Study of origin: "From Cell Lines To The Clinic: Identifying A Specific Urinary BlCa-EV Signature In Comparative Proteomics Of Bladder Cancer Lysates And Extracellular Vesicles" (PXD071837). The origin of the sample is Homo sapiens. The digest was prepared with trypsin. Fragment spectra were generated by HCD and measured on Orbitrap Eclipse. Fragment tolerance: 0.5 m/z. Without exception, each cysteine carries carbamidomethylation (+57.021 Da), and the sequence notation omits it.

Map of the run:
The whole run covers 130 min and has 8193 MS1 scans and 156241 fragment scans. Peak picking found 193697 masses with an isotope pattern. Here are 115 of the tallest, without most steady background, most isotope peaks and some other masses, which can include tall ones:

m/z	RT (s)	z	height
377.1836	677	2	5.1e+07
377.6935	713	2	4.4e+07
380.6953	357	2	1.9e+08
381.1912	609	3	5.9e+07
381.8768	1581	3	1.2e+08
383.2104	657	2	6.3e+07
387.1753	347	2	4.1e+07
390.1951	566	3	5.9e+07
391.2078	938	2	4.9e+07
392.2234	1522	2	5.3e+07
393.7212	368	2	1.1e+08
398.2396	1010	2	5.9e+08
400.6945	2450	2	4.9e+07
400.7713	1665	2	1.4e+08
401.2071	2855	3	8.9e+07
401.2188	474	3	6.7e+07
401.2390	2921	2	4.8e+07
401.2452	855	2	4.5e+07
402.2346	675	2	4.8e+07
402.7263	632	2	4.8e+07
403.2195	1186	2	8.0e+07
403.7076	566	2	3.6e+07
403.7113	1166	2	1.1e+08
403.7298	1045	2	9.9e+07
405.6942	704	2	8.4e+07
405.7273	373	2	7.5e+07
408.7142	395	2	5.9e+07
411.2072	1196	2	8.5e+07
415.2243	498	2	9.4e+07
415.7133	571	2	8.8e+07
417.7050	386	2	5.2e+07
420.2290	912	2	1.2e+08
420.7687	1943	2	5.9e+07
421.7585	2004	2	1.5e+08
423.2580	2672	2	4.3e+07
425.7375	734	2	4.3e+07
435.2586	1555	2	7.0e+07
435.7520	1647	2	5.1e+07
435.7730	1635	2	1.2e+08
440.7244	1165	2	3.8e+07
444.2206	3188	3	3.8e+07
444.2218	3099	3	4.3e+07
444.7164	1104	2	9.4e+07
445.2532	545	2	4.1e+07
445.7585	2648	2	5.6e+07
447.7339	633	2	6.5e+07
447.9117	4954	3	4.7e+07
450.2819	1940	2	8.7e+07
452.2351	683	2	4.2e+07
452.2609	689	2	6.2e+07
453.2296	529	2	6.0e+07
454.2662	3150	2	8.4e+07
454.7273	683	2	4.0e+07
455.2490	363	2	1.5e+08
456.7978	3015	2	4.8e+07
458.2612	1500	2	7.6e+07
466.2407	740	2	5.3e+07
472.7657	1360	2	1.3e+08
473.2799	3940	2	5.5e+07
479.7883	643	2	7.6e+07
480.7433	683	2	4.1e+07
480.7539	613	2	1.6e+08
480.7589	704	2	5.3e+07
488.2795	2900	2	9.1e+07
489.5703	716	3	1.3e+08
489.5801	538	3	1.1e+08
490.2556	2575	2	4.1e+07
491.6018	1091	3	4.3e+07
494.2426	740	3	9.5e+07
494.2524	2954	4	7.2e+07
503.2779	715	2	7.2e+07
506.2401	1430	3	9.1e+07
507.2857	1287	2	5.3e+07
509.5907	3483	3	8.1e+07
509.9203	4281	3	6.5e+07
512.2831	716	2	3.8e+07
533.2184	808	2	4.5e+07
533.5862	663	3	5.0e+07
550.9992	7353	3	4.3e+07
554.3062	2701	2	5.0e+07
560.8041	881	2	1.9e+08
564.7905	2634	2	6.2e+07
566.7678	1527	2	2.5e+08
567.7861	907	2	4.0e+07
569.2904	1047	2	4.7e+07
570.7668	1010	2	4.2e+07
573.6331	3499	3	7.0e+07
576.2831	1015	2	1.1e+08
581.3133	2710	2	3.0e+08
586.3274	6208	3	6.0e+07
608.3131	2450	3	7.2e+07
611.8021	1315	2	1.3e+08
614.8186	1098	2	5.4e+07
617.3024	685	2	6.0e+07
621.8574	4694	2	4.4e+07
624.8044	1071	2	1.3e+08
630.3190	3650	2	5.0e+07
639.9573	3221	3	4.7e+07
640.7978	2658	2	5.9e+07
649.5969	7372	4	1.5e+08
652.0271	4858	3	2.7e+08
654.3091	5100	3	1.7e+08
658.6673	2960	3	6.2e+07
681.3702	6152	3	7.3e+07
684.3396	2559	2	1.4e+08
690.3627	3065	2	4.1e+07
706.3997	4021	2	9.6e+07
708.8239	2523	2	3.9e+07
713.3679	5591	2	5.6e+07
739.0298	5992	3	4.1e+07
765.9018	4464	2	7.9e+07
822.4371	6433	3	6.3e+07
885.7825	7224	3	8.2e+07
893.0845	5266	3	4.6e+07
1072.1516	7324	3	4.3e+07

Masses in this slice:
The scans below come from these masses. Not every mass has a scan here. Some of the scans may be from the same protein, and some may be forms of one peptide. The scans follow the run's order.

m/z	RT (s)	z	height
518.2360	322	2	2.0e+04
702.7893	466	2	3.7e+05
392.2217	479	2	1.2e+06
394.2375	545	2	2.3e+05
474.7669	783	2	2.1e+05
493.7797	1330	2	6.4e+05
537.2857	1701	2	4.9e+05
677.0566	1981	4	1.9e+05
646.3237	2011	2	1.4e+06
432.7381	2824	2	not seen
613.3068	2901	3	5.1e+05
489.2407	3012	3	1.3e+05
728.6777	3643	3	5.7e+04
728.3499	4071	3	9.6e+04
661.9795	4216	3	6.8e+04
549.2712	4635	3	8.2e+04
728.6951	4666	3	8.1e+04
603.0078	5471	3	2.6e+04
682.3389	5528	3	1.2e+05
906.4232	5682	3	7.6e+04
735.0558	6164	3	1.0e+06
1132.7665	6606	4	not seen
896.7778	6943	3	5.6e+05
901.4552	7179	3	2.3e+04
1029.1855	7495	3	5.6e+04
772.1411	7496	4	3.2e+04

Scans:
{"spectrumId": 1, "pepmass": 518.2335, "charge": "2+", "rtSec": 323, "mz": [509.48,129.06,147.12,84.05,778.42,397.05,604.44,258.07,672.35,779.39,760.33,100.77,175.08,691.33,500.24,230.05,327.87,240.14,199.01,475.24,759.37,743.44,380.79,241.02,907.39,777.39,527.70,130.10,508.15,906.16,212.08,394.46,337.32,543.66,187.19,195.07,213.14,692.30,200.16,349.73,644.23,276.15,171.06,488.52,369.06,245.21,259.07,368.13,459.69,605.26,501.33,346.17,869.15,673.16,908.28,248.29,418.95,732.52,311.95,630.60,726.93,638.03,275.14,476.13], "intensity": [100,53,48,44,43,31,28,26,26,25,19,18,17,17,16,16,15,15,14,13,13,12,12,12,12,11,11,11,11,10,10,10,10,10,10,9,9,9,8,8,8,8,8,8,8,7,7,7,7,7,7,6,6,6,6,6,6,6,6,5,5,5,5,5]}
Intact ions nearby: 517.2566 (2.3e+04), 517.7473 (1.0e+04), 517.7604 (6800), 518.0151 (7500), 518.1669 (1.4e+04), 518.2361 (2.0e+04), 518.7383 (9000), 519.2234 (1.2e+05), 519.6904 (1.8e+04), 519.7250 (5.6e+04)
ID: QESSEEAQK
Match confidence: 99%
From: Myb/SANT-like DNA-binding domain-containing protein 2 (MSANTD2, Q6P1R3)
Peak labels: 147.12 y1, 275.14 y2, 346.17 y3, 475.24 y4, 604.44 y5, 691.33 y6, 778.42 y7, 907.39 y8, 258.07 b2, 129.06 y1-H2O, 760.33 y7-H2O, 240.14 b2-H2O, 672.35 b6-H2O, 230.05 a2, 509.48 precursor-H2O²⁺, 476.13 y4+i, 605.26 y5+i, 692.30 y6+i, 779.39 y7+i, 908.28 y8+i

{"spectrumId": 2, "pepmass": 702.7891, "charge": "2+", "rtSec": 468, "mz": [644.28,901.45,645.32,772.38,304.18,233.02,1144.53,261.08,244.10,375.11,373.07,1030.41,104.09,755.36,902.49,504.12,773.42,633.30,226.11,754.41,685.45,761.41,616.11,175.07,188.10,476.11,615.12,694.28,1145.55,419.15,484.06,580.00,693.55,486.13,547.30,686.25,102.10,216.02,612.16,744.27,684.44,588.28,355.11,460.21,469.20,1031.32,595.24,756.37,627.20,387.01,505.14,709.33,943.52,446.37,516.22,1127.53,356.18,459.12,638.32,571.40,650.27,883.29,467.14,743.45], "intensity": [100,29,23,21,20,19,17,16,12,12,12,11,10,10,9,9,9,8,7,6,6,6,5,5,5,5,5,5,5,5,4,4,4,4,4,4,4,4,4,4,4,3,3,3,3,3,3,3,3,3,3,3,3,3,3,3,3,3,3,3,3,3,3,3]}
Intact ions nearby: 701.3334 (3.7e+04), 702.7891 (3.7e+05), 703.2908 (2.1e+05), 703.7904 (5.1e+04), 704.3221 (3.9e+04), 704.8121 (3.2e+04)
ID: MENEEQPQDER
Match confidence: 99%
From: Transcription elongation factor A protein-like 4 (TCEAL4, Q96EI5)
Peak labels: 175.07 y1, 304.18 y2, 419.15 y3, 547.30 y4, 644.28 y5, 772.38 y6, 901.45 y7, 1030.41 y8, 1144.53 y9, 261.08 b2, 375.11 b3, 504.12 b4, 633.30 b5, 761.41 b6, 627.20 y5-NH3, 754.41 y6-H2O, 755.36 y6-NH3, 1127.53 y9-NH3, 244.10 b2-NH3, 486.13 b4-H2O, 615.12 b5-H2O, 616.11 b5-NH3, 744.27 b6-NH3, 233.02 a2, 476.11 a4, 505.14 b4+i, 645.32 y5+i, 756.37 y6-NH3+i, 773.42 y6+i, 902.49 y7+i, 1031.32 y8+i, 1145.55 y9+i

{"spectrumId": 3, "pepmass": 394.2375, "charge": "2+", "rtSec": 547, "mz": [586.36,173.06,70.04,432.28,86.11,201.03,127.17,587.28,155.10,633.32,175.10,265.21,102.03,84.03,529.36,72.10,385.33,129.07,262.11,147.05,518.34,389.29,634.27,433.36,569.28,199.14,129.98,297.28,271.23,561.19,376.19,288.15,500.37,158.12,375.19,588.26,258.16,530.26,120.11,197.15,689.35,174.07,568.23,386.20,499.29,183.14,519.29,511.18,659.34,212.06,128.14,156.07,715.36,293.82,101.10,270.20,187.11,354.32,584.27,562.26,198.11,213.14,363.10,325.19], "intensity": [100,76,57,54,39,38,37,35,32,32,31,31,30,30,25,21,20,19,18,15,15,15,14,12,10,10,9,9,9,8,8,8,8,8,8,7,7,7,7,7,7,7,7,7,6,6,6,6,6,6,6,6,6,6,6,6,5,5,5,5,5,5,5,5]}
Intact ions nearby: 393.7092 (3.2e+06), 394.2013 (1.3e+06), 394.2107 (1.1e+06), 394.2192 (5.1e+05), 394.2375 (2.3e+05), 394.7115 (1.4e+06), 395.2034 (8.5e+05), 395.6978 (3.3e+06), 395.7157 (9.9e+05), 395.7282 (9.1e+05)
ID: no confident match

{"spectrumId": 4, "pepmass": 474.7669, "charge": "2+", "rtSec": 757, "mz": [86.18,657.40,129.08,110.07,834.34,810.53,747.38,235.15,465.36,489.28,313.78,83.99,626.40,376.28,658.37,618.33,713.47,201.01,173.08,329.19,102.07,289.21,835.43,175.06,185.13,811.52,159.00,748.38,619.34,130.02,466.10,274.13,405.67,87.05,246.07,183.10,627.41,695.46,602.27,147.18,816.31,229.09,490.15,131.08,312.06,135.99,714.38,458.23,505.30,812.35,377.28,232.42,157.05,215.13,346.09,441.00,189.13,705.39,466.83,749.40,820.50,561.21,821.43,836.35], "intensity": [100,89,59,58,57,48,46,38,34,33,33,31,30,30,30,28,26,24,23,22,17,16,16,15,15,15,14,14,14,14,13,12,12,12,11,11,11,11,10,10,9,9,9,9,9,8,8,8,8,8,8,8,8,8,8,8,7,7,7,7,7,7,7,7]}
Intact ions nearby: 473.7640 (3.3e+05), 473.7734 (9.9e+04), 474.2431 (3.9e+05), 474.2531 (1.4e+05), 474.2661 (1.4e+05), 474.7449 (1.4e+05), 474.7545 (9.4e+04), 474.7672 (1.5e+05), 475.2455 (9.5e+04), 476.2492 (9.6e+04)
ID: QFAILSGGR
Match confidence: 90%
From: Probable guanine nucleotide exchange factor MCF2L2 (MCF2L2, Q86YR7)
Peak labels: 175.06 y1, 289.21 y3, 376.28 y4, 489.28 y5, 602.27 y6, 820.50 y8, 157.05 y1-H2O, 215.13 y2-NH3, 329.19 b3-H2O, 465.36 precursor-H2O²⁺, 86.18 imm. L/I, 377.28 y4+i, 490.15 y5+i

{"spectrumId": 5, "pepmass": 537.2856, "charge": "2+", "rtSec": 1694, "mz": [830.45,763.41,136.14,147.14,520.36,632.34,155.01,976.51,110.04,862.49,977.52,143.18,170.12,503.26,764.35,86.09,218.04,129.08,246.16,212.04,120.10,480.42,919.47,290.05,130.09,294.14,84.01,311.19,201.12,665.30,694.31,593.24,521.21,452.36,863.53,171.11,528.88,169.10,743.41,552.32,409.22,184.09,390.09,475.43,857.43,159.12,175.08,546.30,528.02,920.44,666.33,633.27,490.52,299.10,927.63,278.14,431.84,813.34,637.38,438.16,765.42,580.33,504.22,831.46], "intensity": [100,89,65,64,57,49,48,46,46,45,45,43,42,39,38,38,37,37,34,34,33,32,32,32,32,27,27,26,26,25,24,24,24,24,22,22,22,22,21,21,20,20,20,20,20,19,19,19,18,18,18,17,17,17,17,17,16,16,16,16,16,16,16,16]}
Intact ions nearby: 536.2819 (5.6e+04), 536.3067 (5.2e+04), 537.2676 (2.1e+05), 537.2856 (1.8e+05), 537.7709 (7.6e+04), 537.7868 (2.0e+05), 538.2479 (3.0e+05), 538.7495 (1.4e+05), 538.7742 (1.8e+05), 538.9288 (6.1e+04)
ID: PGGPENLYVK
Match confidence: 99%
From: Quinone oxidoreductase PIG3 (TP53I3, Q53FA7)
Peak labels: 147.14 y1, 246.16 y2, 409.22 y3, 765.42 y6, 862.49 y7, 431.84 y7²⁺, 919.47 y8, 976.51 y9, 155.01 b2, 212.04 b3, 438.16 b5, 552.32 b6, 665.30 b7, 129.08 y1-H2O, 184.09 a3, 86.09 imm. L/I, 136.14 imm. Y, 863.53 y7+i, 920.44 y8+i

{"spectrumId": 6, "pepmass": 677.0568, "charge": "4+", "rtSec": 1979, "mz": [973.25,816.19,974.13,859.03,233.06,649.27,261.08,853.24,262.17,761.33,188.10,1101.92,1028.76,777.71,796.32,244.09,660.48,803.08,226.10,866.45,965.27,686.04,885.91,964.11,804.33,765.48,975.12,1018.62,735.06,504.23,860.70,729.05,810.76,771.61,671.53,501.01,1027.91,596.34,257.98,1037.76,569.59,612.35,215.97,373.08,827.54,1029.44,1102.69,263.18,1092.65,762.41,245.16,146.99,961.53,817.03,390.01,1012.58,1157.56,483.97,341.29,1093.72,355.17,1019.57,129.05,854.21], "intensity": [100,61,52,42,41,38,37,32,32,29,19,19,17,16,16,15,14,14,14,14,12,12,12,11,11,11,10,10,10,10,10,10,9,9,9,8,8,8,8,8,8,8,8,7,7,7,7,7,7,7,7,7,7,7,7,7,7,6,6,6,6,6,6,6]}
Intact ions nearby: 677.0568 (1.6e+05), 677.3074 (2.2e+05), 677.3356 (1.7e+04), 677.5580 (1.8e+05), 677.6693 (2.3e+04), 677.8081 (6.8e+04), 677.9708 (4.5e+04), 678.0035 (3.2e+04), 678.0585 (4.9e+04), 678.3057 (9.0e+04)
ID: MENEEQPQDERKPEVTCTLEDK
Match confidence: 99%
From: Transcription elongation factor A protein-like 4 (TCEAL4, Q96EI5)
Peak labels: 262.17 y2, 765.48 y6, 866.45 y7, 596.34 y10²⁺, 660.48 y11²⁺, 803.08 y13²⁺, 860.70 y14²⁺, 973.25 y16²⁺, 649.27 y16³⁺, 777.71 y19³⁺, 816.19 y20³⁺, 859.03 y21³⁺, 261.08 b2, 188.10 b3²⁺, 761.33 b6, 129.05 y1-H2O, 964.11 y16-H2O²⁺, 233.06 a2, 504.23 b4 or y4, 735.06 y18³⁺ or b18³⁺, 1101.92 y18²⁺ or b18²⁺, 762.41 b6+i

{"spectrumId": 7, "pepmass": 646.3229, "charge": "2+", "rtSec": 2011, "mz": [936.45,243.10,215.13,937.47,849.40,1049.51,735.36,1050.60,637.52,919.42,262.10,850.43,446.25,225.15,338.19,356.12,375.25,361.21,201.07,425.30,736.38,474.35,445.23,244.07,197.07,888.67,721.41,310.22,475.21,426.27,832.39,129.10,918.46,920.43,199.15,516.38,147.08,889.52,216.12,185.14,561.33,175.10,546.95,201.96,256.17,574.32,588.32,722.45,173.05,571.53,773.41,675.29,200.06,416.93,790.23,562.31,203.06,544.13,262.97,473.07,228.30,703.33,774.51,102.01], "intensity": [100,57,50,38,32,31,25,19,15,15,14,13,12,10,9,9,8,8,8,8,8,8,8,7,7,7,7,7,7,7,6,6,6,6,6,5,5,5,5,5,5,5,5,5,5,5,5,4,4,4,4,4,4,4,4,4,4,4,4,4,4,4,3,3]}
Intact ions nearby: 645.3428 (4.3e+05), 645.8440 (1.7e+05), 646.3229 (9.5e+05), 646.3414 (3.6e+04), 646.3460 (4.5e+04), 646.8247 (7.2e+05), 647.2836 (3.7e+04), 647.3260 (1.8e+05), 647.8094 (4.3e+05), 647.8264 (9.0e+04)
ID: no reliable match

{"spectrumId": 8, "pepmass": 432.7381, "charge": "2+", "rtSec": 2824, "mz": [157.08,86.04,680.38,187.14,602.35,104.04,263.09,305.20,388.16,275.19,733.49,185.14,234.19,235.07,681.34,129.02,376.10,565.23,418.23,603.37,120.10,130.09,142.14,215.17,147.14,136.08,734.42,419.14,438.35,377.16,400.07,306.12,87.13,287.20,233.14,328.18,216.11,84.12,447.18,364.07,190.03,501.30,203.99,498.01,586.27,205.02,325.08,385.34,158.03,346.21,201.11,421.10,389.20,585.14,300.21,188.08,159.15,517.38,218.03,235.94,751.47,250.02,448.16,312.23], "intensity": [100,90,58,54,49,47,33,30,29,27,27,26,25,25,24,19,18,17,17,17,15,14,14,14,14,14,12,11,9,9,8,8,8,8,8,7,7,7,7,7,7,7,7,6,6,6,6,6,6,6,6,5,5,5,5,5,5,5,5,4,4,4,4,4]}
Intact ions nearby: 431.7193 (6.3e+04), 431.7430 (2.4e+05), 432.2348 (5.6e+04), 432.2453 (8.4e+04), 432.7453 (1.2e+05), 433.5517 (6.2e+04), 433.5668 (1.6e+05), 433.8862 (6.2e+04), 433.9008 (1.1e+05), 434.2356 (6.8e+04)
ID: MMTILGAK
Match confidence: 99%
From: Chromodomain-helicase-DNA-binding protein 3 (CHD3, Q12873)
Peak labels: 147.14 y1, 218.03 y2, 275.19 y3, 388.16 y4, 501.30 y5, 602.35 y6, 733.49 y7, 263.09 b2, 364.07 b3, 129.02 y1-H2O, 201.11 y2-NH3, 346.21 b3-H2O, 86.04 imm. L/I, 389.20 y4+i, 603.37 y6+i, 734.42 y7+i

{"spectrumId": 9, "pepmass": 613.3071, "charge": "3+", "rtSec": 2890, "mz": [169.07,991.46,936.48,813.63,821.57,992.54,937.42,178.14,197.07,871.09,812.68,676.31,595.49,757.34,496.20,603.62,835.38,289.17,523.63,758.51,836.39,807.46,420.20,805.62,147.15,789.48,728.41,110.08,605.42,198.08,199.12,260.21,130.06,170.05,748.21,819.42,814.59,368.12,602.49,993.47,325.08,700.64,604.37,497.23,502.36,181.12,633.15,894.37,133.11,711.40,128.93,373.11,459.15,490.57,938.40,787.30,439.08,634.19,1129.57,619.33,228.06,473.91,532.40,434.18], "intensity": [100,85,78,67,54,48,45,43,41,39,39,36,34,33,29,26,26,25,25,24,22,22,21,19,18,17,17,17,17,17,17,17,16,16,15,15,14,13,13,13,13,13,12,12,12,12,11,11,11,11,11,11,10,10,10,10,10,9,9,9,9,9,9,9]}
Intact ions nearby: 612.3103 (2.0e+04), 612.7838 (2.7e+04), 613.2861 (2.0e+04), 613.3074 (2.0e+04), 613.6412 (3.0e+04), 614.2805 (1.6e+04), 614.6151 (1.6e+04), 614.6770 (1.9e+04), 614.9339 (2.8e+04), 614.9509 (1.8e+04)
ID: PVQSINAHPSNCICIK
Match confidence: 90%
Peak labels: 147.15 y1, 260.21 y2, 420.20 y3, 807.46 y6, 894.37 y7, 991.46 y8, 496.20 y8²⁺, 757.34 y13²⁺, 821.57 y14²⁺, 871.09 y15²⁺, 197.07 b2, 325.08 b3, 130.06 y1-NH3, 676.31 y5-NH3, 169.07 a2, 110.08 imm. H, 992.54 y8+i

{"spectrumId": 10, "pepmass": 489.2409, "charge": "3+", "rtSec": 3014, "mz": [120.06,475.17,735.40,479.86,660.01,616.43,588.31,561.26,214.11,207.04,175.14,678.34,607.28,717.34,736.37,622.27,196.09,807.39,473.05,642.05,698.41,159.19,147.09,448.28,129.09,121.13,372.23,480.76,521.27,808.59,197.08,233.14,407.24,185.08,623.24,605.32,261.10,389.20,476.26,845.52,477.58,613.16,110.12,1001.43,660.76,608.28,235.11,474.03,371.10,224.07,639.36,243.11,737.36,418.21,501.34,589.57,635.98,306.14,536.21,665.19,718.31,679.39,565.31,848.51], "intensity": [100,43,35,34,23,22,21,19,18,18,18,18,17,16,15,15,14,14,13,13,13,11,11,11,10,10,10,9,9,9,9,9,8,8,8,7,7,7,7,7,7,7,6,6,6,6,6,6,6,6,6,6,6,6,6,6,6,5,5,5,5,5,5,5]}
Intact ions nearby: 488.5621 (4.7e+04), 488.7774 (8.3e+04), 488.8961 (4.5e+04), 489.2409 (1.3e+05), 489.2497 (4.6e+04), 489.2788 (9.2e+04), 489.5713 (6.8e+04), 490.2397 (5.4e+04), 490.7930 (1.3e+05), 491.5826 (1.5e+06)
ID: FSTEGHEAAFTIR
Match confidence: 99%
From: Beta-1,4 N-acetylgalactosaminyltransferase 1 (B4GALNT1, Q00973)
Peak labels: 175.14 y1, 389.20 y3, 536.21 y4, 607.28 y5, 678.34 y6, 807.39 y7, 473.05 y8²⁺, 1001.43 y9, 501.34 y9²⁺, 616.43 y11²⁺, 660.01 y12²⁺, 235.11 b2, 371.10 y3-H2O, 372.23 y3-NH3, 207.04 a2, 110.12 imm. H, 120.06 imm. F, 608.28 y5+i, 679.39 y6+i

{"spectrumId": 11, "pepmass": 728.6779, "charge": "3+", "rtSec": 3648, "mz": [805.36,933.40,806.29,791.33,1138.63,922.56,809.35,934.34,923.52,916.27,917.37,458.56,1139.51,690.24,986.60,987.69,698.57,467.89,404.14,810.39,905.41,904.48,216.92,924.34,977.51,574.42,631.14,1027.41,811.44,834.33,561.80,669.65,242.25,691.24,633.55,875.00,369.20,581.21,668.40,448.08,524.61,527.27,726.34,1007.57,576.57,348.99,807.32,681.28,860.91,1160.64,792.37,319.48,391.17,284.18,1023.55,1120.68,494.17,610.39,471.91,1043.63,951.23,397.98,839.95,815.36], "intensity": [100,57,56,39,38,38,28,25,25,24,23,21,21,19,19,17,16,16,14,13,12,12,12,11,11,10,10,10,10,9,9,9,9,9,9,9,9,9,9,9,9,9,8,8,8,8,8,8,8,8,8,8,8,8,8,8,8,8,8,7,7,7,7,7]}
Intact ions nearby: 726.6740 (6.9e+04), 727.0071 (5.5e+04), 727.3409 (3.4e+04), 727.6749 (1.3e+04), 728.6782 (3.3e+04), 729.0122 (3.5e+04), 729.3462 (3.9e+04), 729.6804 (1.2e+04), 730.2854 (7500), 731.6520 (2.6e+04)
ID: EDVQHSIITDLQN(+0.98)GNDQTR
Match confidence: 85%
Could also be: EDVQHSIITDLQNGN(+0.98)DQTR (10%)
The site of the modification is ambiguous.
From: DNA polymerase delta catalytic subunit (POLD1, P28340)
Peak labels (best match): 404.14 y3, 690.24 y6, 805.36 y7, 933.40 y8, 348.99 b6²⁺, 809.35 b7, 922.56 b8, 1023.55 b9, 1138.63 b10, 791.33 b7-H2O, 904.48 b8-H2O, 905.41 b8-NH3, 581.21 y10²⁺ or a5, 691.24 y6+i, 806.29 y7+i, 810.39 b7+i, 923.52 b8+i, 934.34 y8+i, 1139.51 b10+i

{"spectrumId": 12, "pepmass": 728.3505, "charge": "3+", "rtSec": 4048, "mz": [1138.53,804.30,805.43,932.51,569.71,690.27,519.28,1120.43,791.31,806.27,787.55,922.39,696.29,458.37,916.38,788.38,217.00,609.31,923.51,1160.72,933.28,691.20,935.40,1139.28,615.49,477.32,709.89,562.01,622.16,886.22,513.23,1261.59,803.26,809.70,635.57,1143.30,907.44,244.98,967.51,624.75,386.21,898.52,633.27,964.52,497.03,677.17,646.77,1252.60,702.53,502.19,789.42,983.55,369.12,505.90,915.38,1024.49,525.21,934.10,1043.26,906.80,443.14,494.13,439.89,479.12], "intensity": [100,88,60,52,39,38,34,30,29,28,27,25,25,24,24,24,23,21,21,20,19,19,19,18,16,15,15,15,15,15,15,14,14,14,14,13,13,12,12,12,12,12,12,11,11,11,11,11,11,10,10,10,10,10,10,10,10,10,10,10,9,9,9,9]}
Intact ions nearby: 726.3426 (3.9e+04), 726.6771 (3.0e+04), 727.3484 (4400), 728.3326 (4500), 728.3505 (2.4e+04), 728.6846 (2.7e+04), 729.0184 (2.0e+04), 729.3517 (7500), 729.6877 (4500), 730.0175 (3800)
Compared with scan 11, this peptide measures about 0.98 Da lighter. Recurring here: that scan's b8, b10 and y6.
ID: EDVQHSIITDLQNGNDQTR
Match confidence: 99%
From: DNA polymerase delta catalytic subunit (POLD1, P28340)
Peak labels: 519.28 y4, 633.27 y5, 690.27 y6, 804.30 y7, 932.51 y8, 1160.72 y10, 1261.59 y11, 244.98 b2, 609.31 b5, 696.29 b6, 922.39 b8, 1138.53 b10, 569.71 b10²⁺, 386.21 y3-H2O, 502.19 y4-NH3, 915.38 y8-NH3, 791.31 b7-H2O, 1120.43 b10-H2O, 217.00 a2, 691.20 y6+i

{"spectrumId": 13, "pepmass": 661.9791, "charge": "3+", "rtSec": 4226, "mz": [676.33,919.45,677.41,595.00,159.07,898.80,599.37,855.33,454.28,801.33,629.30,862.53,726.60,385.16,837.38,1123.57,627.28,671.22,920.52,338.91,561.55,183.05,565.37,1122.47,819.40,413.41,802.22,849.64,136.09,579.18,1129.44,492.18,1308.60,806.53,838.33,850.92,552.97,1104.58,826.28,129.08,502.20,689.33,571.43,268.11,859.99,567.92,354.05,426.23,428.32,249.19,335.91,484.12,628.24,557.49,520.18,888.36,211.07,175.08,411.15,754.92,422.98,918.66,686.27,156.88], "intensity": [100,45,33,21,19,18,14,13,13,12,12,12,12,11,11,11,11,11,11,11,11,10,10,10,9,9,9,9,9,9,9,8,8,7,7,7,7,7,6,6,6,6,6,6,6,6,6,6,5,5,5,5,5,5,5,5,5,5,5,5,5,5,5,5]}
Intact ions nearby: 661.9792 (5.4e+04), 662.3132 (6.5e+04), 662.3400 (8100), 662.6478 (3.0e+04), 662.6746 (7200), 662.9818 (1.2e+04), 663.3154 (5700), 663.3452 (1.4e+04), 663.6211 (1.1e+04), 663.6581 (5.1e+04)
ID: EHSPYGPSPLGWPSSETR
Match confidence: 99%
From: Melanoma inhibitory activity protein 2 (MIA2, Q96PC5)
Peak labels: 175.08 y1, 492.18 y4, 579.18 y5, 676.33 y6, 338.91 y6²⁺, 862.53 y7, 919.45 y8, 1129.44 y10, 565.37 y10²⁺, 354.05 b3, 671.22 b6, 385.16 b7²⁺, 855.33 b8, 428.32 b8²⁺, 1122.47 b11, 1308.60 b12, 837.38 b8-H2O, 1104.58 b11-H2O, 136.09 imm. Y, 159.07 imm. W, 677.41 y6+i, 838.33 b8-H2O+i, 920.52 y8+i

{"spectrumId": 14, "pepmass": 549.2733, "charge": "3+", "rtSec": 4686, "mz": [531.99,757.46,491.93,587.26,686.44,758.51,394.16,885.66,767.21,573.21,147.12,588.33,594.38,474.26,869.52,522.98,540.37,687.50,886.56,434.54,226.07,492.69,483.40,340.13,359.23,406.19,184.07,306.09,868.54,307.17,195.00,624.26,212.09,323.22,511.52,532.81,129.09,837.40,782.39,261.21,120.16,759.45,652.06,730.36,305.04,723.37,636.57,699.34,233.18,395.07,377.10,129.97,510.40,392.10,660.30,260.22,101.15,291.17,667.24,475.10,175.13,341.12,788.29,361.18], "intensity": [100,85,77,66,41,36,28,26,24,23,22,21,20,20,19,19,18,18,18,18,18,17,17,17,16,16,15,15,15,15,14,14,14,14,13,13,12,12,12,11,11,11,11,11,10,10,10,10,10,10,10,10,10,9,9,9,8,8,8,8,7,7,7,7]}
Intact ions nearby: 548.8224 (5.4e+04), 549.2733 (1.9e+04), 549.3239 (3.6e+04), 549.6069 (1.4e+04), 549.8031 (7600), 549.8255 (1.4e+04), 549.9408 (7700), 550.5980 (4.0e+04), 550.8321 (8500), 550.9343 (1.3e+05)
ID: EASSQAGAVSVSTPNAGL
Match confidence: 60%
Could also be: DWQNTDKAVNWLR (10%)
More than one sequence is compatible with the scan.
From: Isoform 2 of Neuroblast differentiation-associated protein AHNAK (AHNAK, Q09666-2), if the peptide is right
Peak labels (best match): 260.22 y3

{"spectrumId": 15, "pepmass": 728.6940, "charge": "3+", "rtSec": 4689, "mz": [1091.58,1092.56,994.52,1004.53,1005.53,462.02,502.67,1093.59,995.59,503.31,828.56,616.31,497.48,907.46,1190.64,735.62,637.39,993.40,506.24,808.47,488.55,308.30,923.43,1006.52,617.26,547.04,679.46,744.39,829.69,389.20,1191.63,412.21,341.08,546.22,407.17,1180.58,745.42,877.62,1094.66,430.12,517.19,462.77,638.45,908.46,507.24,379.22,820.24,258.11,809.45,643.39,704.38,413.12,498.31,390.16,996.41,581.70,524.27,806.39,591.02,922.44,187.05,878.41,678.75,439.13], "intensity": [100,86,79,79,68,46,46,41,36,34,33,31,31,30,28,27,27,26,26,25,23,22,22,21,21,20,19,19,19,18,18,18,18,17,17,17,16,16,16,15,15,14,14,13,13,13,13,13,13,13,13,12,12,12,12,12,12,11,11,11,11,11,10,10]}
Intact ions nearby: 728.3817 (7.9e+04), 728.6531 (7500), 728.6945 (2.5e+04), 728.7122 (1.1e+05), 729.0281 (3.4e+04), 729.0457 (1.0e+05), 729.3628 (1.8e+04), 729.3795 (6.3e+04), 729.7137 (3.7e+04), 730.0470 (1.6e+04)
ID: NRALIQYFSPYVSADM(+15.99)HR
Match confidence: 95%
From: COP9 signalosome complex subunit 1 (GPS1, Q13098)
Peak labels: 994.52 y8, 1091.58 y9, 546.22 y9²⁺, 922.44 y15²⁺, 1190.64 b10, 806.39 b14²⁺, 995.59 y8+i, 1092.56 y9+i, 1191.63 b10+i

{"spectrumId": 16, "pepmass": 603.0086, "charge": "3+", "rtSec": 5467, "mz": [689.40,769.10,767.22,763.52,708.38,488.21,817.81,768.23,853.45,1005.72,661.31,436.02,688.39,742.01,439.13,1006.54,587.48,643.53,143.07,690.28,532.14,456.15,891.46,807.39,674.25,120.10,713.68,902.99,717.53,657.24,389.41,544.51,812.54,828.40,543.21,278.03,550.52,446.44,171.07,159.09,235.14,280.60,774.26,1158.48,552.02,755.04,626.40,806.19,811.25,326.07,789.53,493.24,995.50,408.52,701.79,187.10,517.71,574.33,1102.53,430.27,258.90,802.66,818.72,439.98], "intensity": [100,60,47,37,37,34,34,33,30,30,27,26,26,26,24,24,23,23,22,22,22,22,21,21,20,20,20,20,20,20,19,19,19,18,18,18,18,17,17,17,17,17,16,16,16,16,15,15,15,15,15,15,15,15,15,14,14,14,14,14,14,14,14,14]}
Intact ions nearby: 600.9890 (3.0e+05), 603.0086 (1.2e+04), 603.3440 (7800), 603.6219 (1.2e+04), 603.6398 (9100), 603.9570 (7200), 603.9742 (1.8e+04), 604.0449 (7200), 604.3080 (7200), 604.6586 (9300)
ID: DALRPPLQNIN(+0.98)SVQLK
Match confidence: 55%
Could also be: DALRPPLQNINSVQ(+0.98)LK (10%); DALRPPLQN(+0.98)INSVQLK (5%)
The site of the modification is ambiguous.
From: Cytoskeleton-associated protein 5 (CKAP5, Q14008), if the peptide is right
Peak labels (best match): 574.33 y5, 689.40 y6, 811.25 y14²⁺, 187.10 b2, 456.15 b4, 763.52 b7, 891.46 b8, 446.44 b8²⁺, 1005.72 b9, 661.31 b12²⁺, 159.09 a2, 802.66 y7 or y14-NH3²⁺, 690.28 y6+i, 1006.54 b9+i

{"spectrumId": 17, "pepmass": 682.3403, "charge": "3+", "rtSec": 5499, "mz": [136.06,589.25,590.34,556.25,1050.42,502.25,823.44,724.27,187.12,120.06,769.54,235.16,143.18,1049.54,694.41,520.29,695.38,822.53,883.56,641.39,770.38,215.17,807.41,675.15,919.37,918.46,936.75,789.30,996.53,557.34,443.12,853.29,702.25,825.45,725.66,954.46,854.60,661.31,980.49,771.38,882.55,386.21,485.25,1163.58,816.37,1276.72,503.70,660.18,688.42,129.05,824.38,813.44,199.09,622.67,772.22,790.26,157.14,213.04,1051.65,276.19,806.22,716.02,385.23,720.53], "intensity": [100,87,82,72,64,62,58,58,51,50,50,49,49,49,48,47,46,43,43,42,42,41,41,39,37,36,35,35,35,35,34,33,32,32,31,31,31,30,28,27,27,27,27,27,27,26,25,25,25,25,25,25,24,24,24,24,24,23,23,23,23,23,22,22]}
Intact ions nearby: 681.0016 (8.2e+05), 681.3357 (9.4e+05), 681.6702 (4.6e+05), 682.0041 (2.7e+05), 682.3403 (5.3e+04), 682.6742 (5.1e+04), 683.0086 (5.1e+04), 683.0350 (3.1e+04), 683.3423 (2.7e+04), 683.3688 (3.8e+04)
ID: RQDQLQ(+0.98)LLMEEQDLER
Match confidence: 55%
Could also be: RQDQLQLLMEEQDLER isolated at M+1 (15%); RQDQLQLLMEEQ(+0.98)DLER (10%)
From: EH domain-binding protein 1-like protein 1 (EHBP1L1, Q8N3D4), if the peptide is right
Peak labels (best match): 660.18 y5, 789.30 y6, 918.46 y7, 1049.54 y8, 823.44 y13²⁺, 143.18 b2²⁺, 641.39 b5, 883.56 b7, 996.53 b8, 157.14 y1-H2O, 806.22 b13-H2O²⁺, 129.05 a1

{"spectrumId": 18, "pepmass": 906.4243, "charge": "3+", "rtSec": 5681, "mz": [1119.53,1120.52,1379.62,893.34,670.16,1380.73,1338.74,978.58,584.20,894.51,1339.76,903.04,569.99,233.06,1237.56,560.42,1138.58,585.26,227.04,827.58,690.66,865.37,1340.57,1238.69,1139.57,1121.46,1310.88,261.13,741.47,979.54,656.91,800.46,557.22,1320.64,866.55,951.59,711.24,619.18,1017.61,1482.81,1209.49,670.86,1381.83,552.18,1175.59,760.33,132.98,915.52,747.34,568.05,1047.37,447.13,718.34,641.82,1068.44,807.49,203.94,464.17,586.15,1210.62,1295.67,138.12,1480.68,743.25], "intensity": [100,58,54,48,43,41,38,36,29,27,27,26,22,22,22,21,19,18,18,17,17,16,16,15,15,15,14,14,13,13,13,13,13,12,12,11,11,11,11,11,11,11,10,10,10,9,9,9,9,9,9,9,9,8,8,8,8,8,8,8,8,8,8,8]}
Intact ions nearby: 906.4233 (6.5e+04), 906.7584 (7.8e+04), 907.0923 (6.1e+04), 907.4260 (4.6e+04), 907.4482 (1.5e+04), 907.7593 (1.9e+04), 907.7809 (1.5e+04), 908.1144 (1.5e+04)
ID: RMPQAPPSLCVTPYPEPSECSWK
Match confidence: 90%
From: Valine--tRNA ligase (VARS1, P26640)
Peak labels: 893.34 y7, 1119.53 y9, 560.42 y9²⁺, 641.82 y10²⁺, 1379.62 y11, 690.66 y11²⁺, 1480.68 y12, 584.20 b5, 865.37 b8, 978.58 b9, 1138.58 b10, 569.99 b10²⁺, 1237.56 b11, 619.18 b11²⁺, 1338.74 b12, 670.16 b12²⁺, 718.34 b13²⁺, 760.33 b7-H2O, 1320.64 b12-H2O, 894.51 y7+i, 979.54 b9+i, 1120.52 y9+i, 1139.57 b10+i, 1238.69 b11+i, 1339.76 b12+i, 1380.73 y11+i

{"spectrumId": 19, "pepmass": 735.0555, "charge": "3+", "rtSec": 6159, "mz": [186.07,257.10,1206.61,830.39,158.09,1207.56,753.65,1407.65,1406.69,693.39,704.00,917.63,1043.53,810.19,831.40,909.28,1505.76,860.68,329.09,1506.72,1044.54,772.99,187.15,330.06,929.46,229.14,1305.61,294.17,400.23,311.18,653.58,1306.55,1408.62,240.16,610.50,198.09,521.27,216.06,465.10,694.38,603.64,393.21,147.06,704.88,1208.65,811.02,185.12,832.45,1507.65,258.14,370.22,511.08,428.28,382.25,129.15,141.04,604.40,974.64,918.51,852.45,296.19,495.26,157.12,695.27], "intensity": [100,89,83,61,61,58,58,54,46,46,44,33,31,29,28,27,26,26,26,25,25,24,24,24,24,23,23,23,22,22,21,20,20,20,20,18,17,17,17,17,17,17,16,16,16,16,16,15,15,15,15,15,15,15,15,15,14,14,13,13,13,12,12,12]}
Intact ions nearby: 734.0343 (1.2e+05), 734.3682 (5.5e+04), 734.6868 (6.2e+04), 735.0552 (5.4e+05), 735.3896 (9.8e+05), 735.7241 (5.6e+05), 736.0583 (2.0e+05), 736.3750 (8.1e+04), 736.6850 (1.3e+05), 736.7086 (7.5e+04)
ID: NAALNTIVTVYNVHGDQVFK
Match confidence: 99%
From: Cytoskeleton-associated protein 5 (CKAP5, Q14008)
Peak labels: 147.06 y1, 294.17 y2, 393.21 y3, 521.27 y4, 693.39 y6, 830.39 y7, 929.46 y8, 1043.53 y9, 1206.61 y10, 603.64 y10²⁺, 1305.61 y11, 653.58 y11²⁺, 1406.69 y12, 704.00 y12²⁺, 1505.76 y13, 753.65 y13²⁺, 810.19 y14²⁺, 860.68 y15²⁺, 917.63 y16²⁺, 186.07 b2, 257.10 b3, 370.22 b4, 240.16 b3-NH3, 158.09 a2, 229.14 a3, 129.15 y1-H2O or b3²⁺, 694.38 y6+i, 831.40 y7+i, 1044.54 y9+i, 1207.56 y10+i, 1306.55 y11+i, 1506.72 y13+i

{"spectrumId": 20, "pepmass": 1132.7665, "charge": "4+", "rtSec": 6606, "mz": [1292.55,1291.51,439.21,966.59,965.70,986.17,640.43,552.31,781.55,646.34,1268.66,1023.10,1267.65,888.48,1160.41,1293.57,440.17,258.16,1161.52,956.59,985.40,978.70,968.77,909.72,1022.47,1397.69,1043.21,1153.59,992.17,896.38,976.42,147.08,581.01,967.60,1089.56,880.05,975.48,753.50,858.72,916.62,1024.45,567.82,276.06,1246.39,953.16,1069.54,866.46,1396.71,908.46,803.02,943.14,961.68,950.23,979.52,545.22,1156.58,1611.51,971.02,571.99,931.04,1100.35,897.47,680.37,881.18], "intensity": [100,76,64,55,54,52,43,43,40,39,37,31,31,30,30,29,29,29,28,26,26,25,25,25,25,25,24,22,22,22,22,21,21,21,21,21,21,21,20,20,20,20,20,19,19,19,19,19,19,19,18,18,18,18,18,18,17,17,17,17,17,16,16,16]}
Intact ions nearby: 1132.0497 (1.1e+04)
ID: no confident match

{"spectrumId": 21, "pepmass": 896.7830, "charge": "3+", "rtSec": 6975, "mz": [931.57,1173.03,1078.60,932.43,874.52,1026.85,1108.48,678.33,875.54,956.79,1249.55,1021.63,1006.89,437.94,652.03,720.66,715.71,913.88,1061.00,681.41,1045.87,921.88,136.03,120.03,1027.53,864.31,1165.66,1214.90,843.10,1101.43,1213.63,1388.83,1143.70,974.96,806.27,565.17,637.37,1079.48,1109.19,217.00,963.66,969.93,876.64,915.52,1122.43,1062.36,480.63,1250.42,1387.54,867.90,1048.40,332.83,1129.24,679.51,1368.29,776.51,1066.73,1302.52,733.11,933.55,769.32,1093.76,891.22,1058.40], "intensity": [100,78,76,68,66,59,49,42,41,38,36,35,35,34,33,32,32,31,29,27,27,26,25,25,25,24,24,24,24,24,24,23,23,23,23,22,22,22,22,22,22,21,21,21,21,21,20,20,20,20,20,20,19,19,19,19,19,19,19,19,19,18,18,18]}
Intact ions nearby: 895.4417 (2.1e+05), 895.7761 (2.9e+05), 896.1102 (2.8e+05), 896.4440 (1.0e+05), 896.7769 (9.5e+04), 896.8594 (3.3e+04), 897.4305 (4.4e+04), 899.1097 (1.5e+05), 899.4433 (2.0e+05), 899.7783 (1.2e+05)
ID: DETGAYLIDRDPTYFGPVLNYLR
Match confidence: 99%
From: BTB/POZ domain-containing protein KCTD5 (KCTD5, Q9NXV2)
Peak labels: 678.33 y5, 874.52 y7, 437.94 y7²⁺, 931.57 y8, 1078.60 y9, 720.66 y12²⁺, 913.88 y15²⁺, 969.93 y16²⁺, 1026.85 y17²⁺, 1108.48 y18²⁺, 1143.70 y19²⁺, 637.37 b6, 1249.55 b11, 806.27 b14²⁺, 956.79 b17²⁺, 1213.63 y21-H2O²⁺, 217.00 a2, 565.17 y4 or y14-H2O³⁺, 120.03 imm. F, 136.03 imm. Y, 679.51 y5+i, 875.54 y7+i, 932.43 y8+i, 1079.48 y9+i, 1250.42 b11+i

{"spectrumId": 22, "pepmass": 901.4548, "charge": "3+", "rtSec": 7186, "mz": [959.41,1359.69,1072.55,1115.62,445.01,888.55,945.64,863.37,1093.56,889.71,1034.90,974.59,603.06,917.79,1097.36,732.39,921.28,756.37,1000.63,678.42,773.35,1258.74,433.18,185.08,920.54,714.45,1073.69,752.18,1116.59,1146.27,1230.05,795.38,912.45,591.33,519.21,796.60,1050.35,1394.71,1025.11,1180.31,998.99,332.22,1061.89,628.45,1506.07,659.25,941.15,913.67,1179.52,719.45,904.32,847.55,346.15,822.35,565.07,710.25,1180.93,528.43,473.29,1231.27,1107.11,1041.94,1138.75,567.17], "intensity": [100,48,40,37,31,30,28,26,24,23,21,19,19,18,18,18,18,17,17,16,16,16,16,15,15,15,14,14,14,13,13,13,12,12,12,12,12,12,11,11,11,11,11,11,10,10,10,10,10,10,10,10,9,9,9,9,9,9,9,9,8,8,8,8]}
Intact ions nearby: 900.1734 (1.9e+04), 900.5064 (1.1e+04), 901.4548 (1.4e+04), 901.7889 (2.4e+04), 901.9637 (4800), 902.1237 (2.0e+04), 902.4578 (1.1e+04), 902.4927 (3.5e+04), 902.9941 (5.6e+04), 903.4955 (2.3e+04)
ID: DETGAYLIDRDPTYFGPILNYLR
Match confidence: 90%
From: BTB/POZ domain-containing protein KCTD2 (KCTD2, Q14681)
Peak labels: 678.42 y5, 888.55 y7, 445.01 y7²⁺, 945.64 y8, 473.29 y8²⁺, 628.45 y10²⁺, 920.54 y15²⁺, 1179.52 y20²⁺, 1230.05 y21²⁺, 346.15 b3, 433.18 y3-H2O, 732.39 b7-H2O

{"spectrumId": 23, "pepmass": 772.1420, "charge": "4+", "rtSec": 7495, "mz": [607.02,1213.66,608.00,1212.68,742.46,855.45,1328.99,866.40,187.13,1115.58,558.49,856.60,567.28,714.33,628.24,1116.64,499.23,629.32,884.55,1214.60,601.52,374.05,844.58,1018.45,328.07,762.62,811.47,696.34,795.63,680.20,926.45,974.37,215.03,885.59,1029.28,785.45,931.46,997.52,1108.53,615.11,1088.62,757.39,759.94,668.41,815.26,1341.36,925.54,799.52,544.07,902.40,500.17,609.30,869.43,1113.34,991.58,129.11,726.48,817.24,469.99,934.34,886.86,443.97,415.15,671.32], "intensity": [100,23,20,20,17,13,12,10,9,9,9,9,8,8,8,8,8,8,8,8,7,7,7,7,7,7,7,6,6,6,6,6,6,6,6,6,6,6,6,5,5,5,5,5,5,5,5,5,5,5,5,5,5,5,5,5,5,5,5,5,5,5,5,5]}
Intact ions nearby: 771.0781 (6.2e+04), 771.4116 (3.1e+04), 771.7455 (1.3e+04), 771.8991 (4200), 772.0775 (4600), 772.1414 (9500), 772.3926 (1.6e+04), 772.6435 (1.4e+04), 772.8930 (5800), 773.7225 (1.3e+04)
ID: VDIWSLGIMAIEMVEGEPPYLNENPLR
Match confidence: 99%
From: Serine/threonine-protein kinase PAK 2 (PAK2, Q13177) (or a close relative)
Peak labels: 499.23 y4, 628.24 y5, 742.46 y6, 855.45 y7, 1018.45 y8, 1115.58 y9, 558.49 y9²⁺, 1212.68 y10, 607.02 y10²⁺, 215.03 b2, 328.07 b3, 714.33 b6, 884.55 b8, 844.58 b15²⁺, 696.34 b6-H2O, 866.40 b8-H2O, 997.52 b9-H2O, 187.13 a2, 856.60 y7+i, 1116.64 y9+i

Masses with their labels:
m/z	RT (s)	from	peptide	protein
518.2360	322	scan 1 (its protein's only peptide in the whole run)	QESSEEAQK	MSANTD2 (rests on one peptide)
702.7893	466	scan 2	MENEEQPQDER	TCEAL4
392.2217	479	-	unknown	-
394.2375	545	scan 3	unknown	-
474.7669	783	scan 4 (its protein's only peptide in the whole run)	QFAILSGGR	MCF2L2 (rests on one peptide)
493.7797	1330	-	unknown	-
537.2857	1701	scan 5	PGGPENLYVK	TP53I3
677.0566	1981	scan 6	MENEEQPQDERKPEVTCTLEDK	TCEAL4
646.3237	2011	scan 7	unknown	-
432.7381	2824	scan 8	MMTILGAK	CHD3
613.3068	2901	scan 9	PVQSINAHPSNCICIK	-
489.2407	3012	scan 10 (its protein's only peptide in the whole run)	FSTEGHEAAFTIR	B4GALNT1 (rests on one peptide)
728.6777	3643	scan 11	EDVQHSIITDLQN(+0.98)GNDQTR (site uncertain)	POLD1
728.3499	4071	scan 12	EDVQHSIITDLQNGNDQTR	POLD1
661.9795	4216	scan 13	EHSPYGPSPLGWPSSETR	MIA2
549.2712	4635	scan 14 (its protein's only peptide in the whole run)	EASSQAGAVSVSTPNAGL (uncertain)	AHNAK, if the peptide is right (rests on one peptide)
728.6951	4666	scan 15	NRALIQYFSPYVSADM(+15.99)HR	GPS1
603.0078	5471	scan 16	DALRPPLQNIN(+0.98)SVQLK (uncertain)	CKAP5, if the peptide is right
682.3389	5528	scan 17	RQDQLQ(+0.98)LLMEEQDLER (uncertain)	EHBP1L1, if the peptide is right
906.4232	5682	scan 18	RMPQAPPSLCVTPYPEPSECSWK	VARS1
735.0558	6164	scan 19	NAALNTIVTVYNVHGDQVFK	CKAP5
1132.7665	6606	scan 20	unknown	-
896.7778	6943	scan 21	DETGAYLIDRDPTYFGPVLNYLR	KCTD5
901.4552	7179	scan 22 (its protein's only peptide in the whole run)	DETGAYLIDRDPTYFGPILNYLR	KCTD2 (rests on one peptide)
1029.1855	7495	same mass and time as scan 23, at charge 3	VDIWSLGIMAIEMVEGEPPYLNENPLR	PAK2 (or a close relative)
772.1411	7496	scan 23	VDIWSLGIMAIEMVEGEPPYLNENPLR	PAK2 (or a close relative)

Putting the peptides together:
- Scans 2 and 6: 2 peptides of Transcription elongation factor A protein-like 4 (TCEAL4, Q96EI5). These scans cover residues 18-39 of its 215 residues.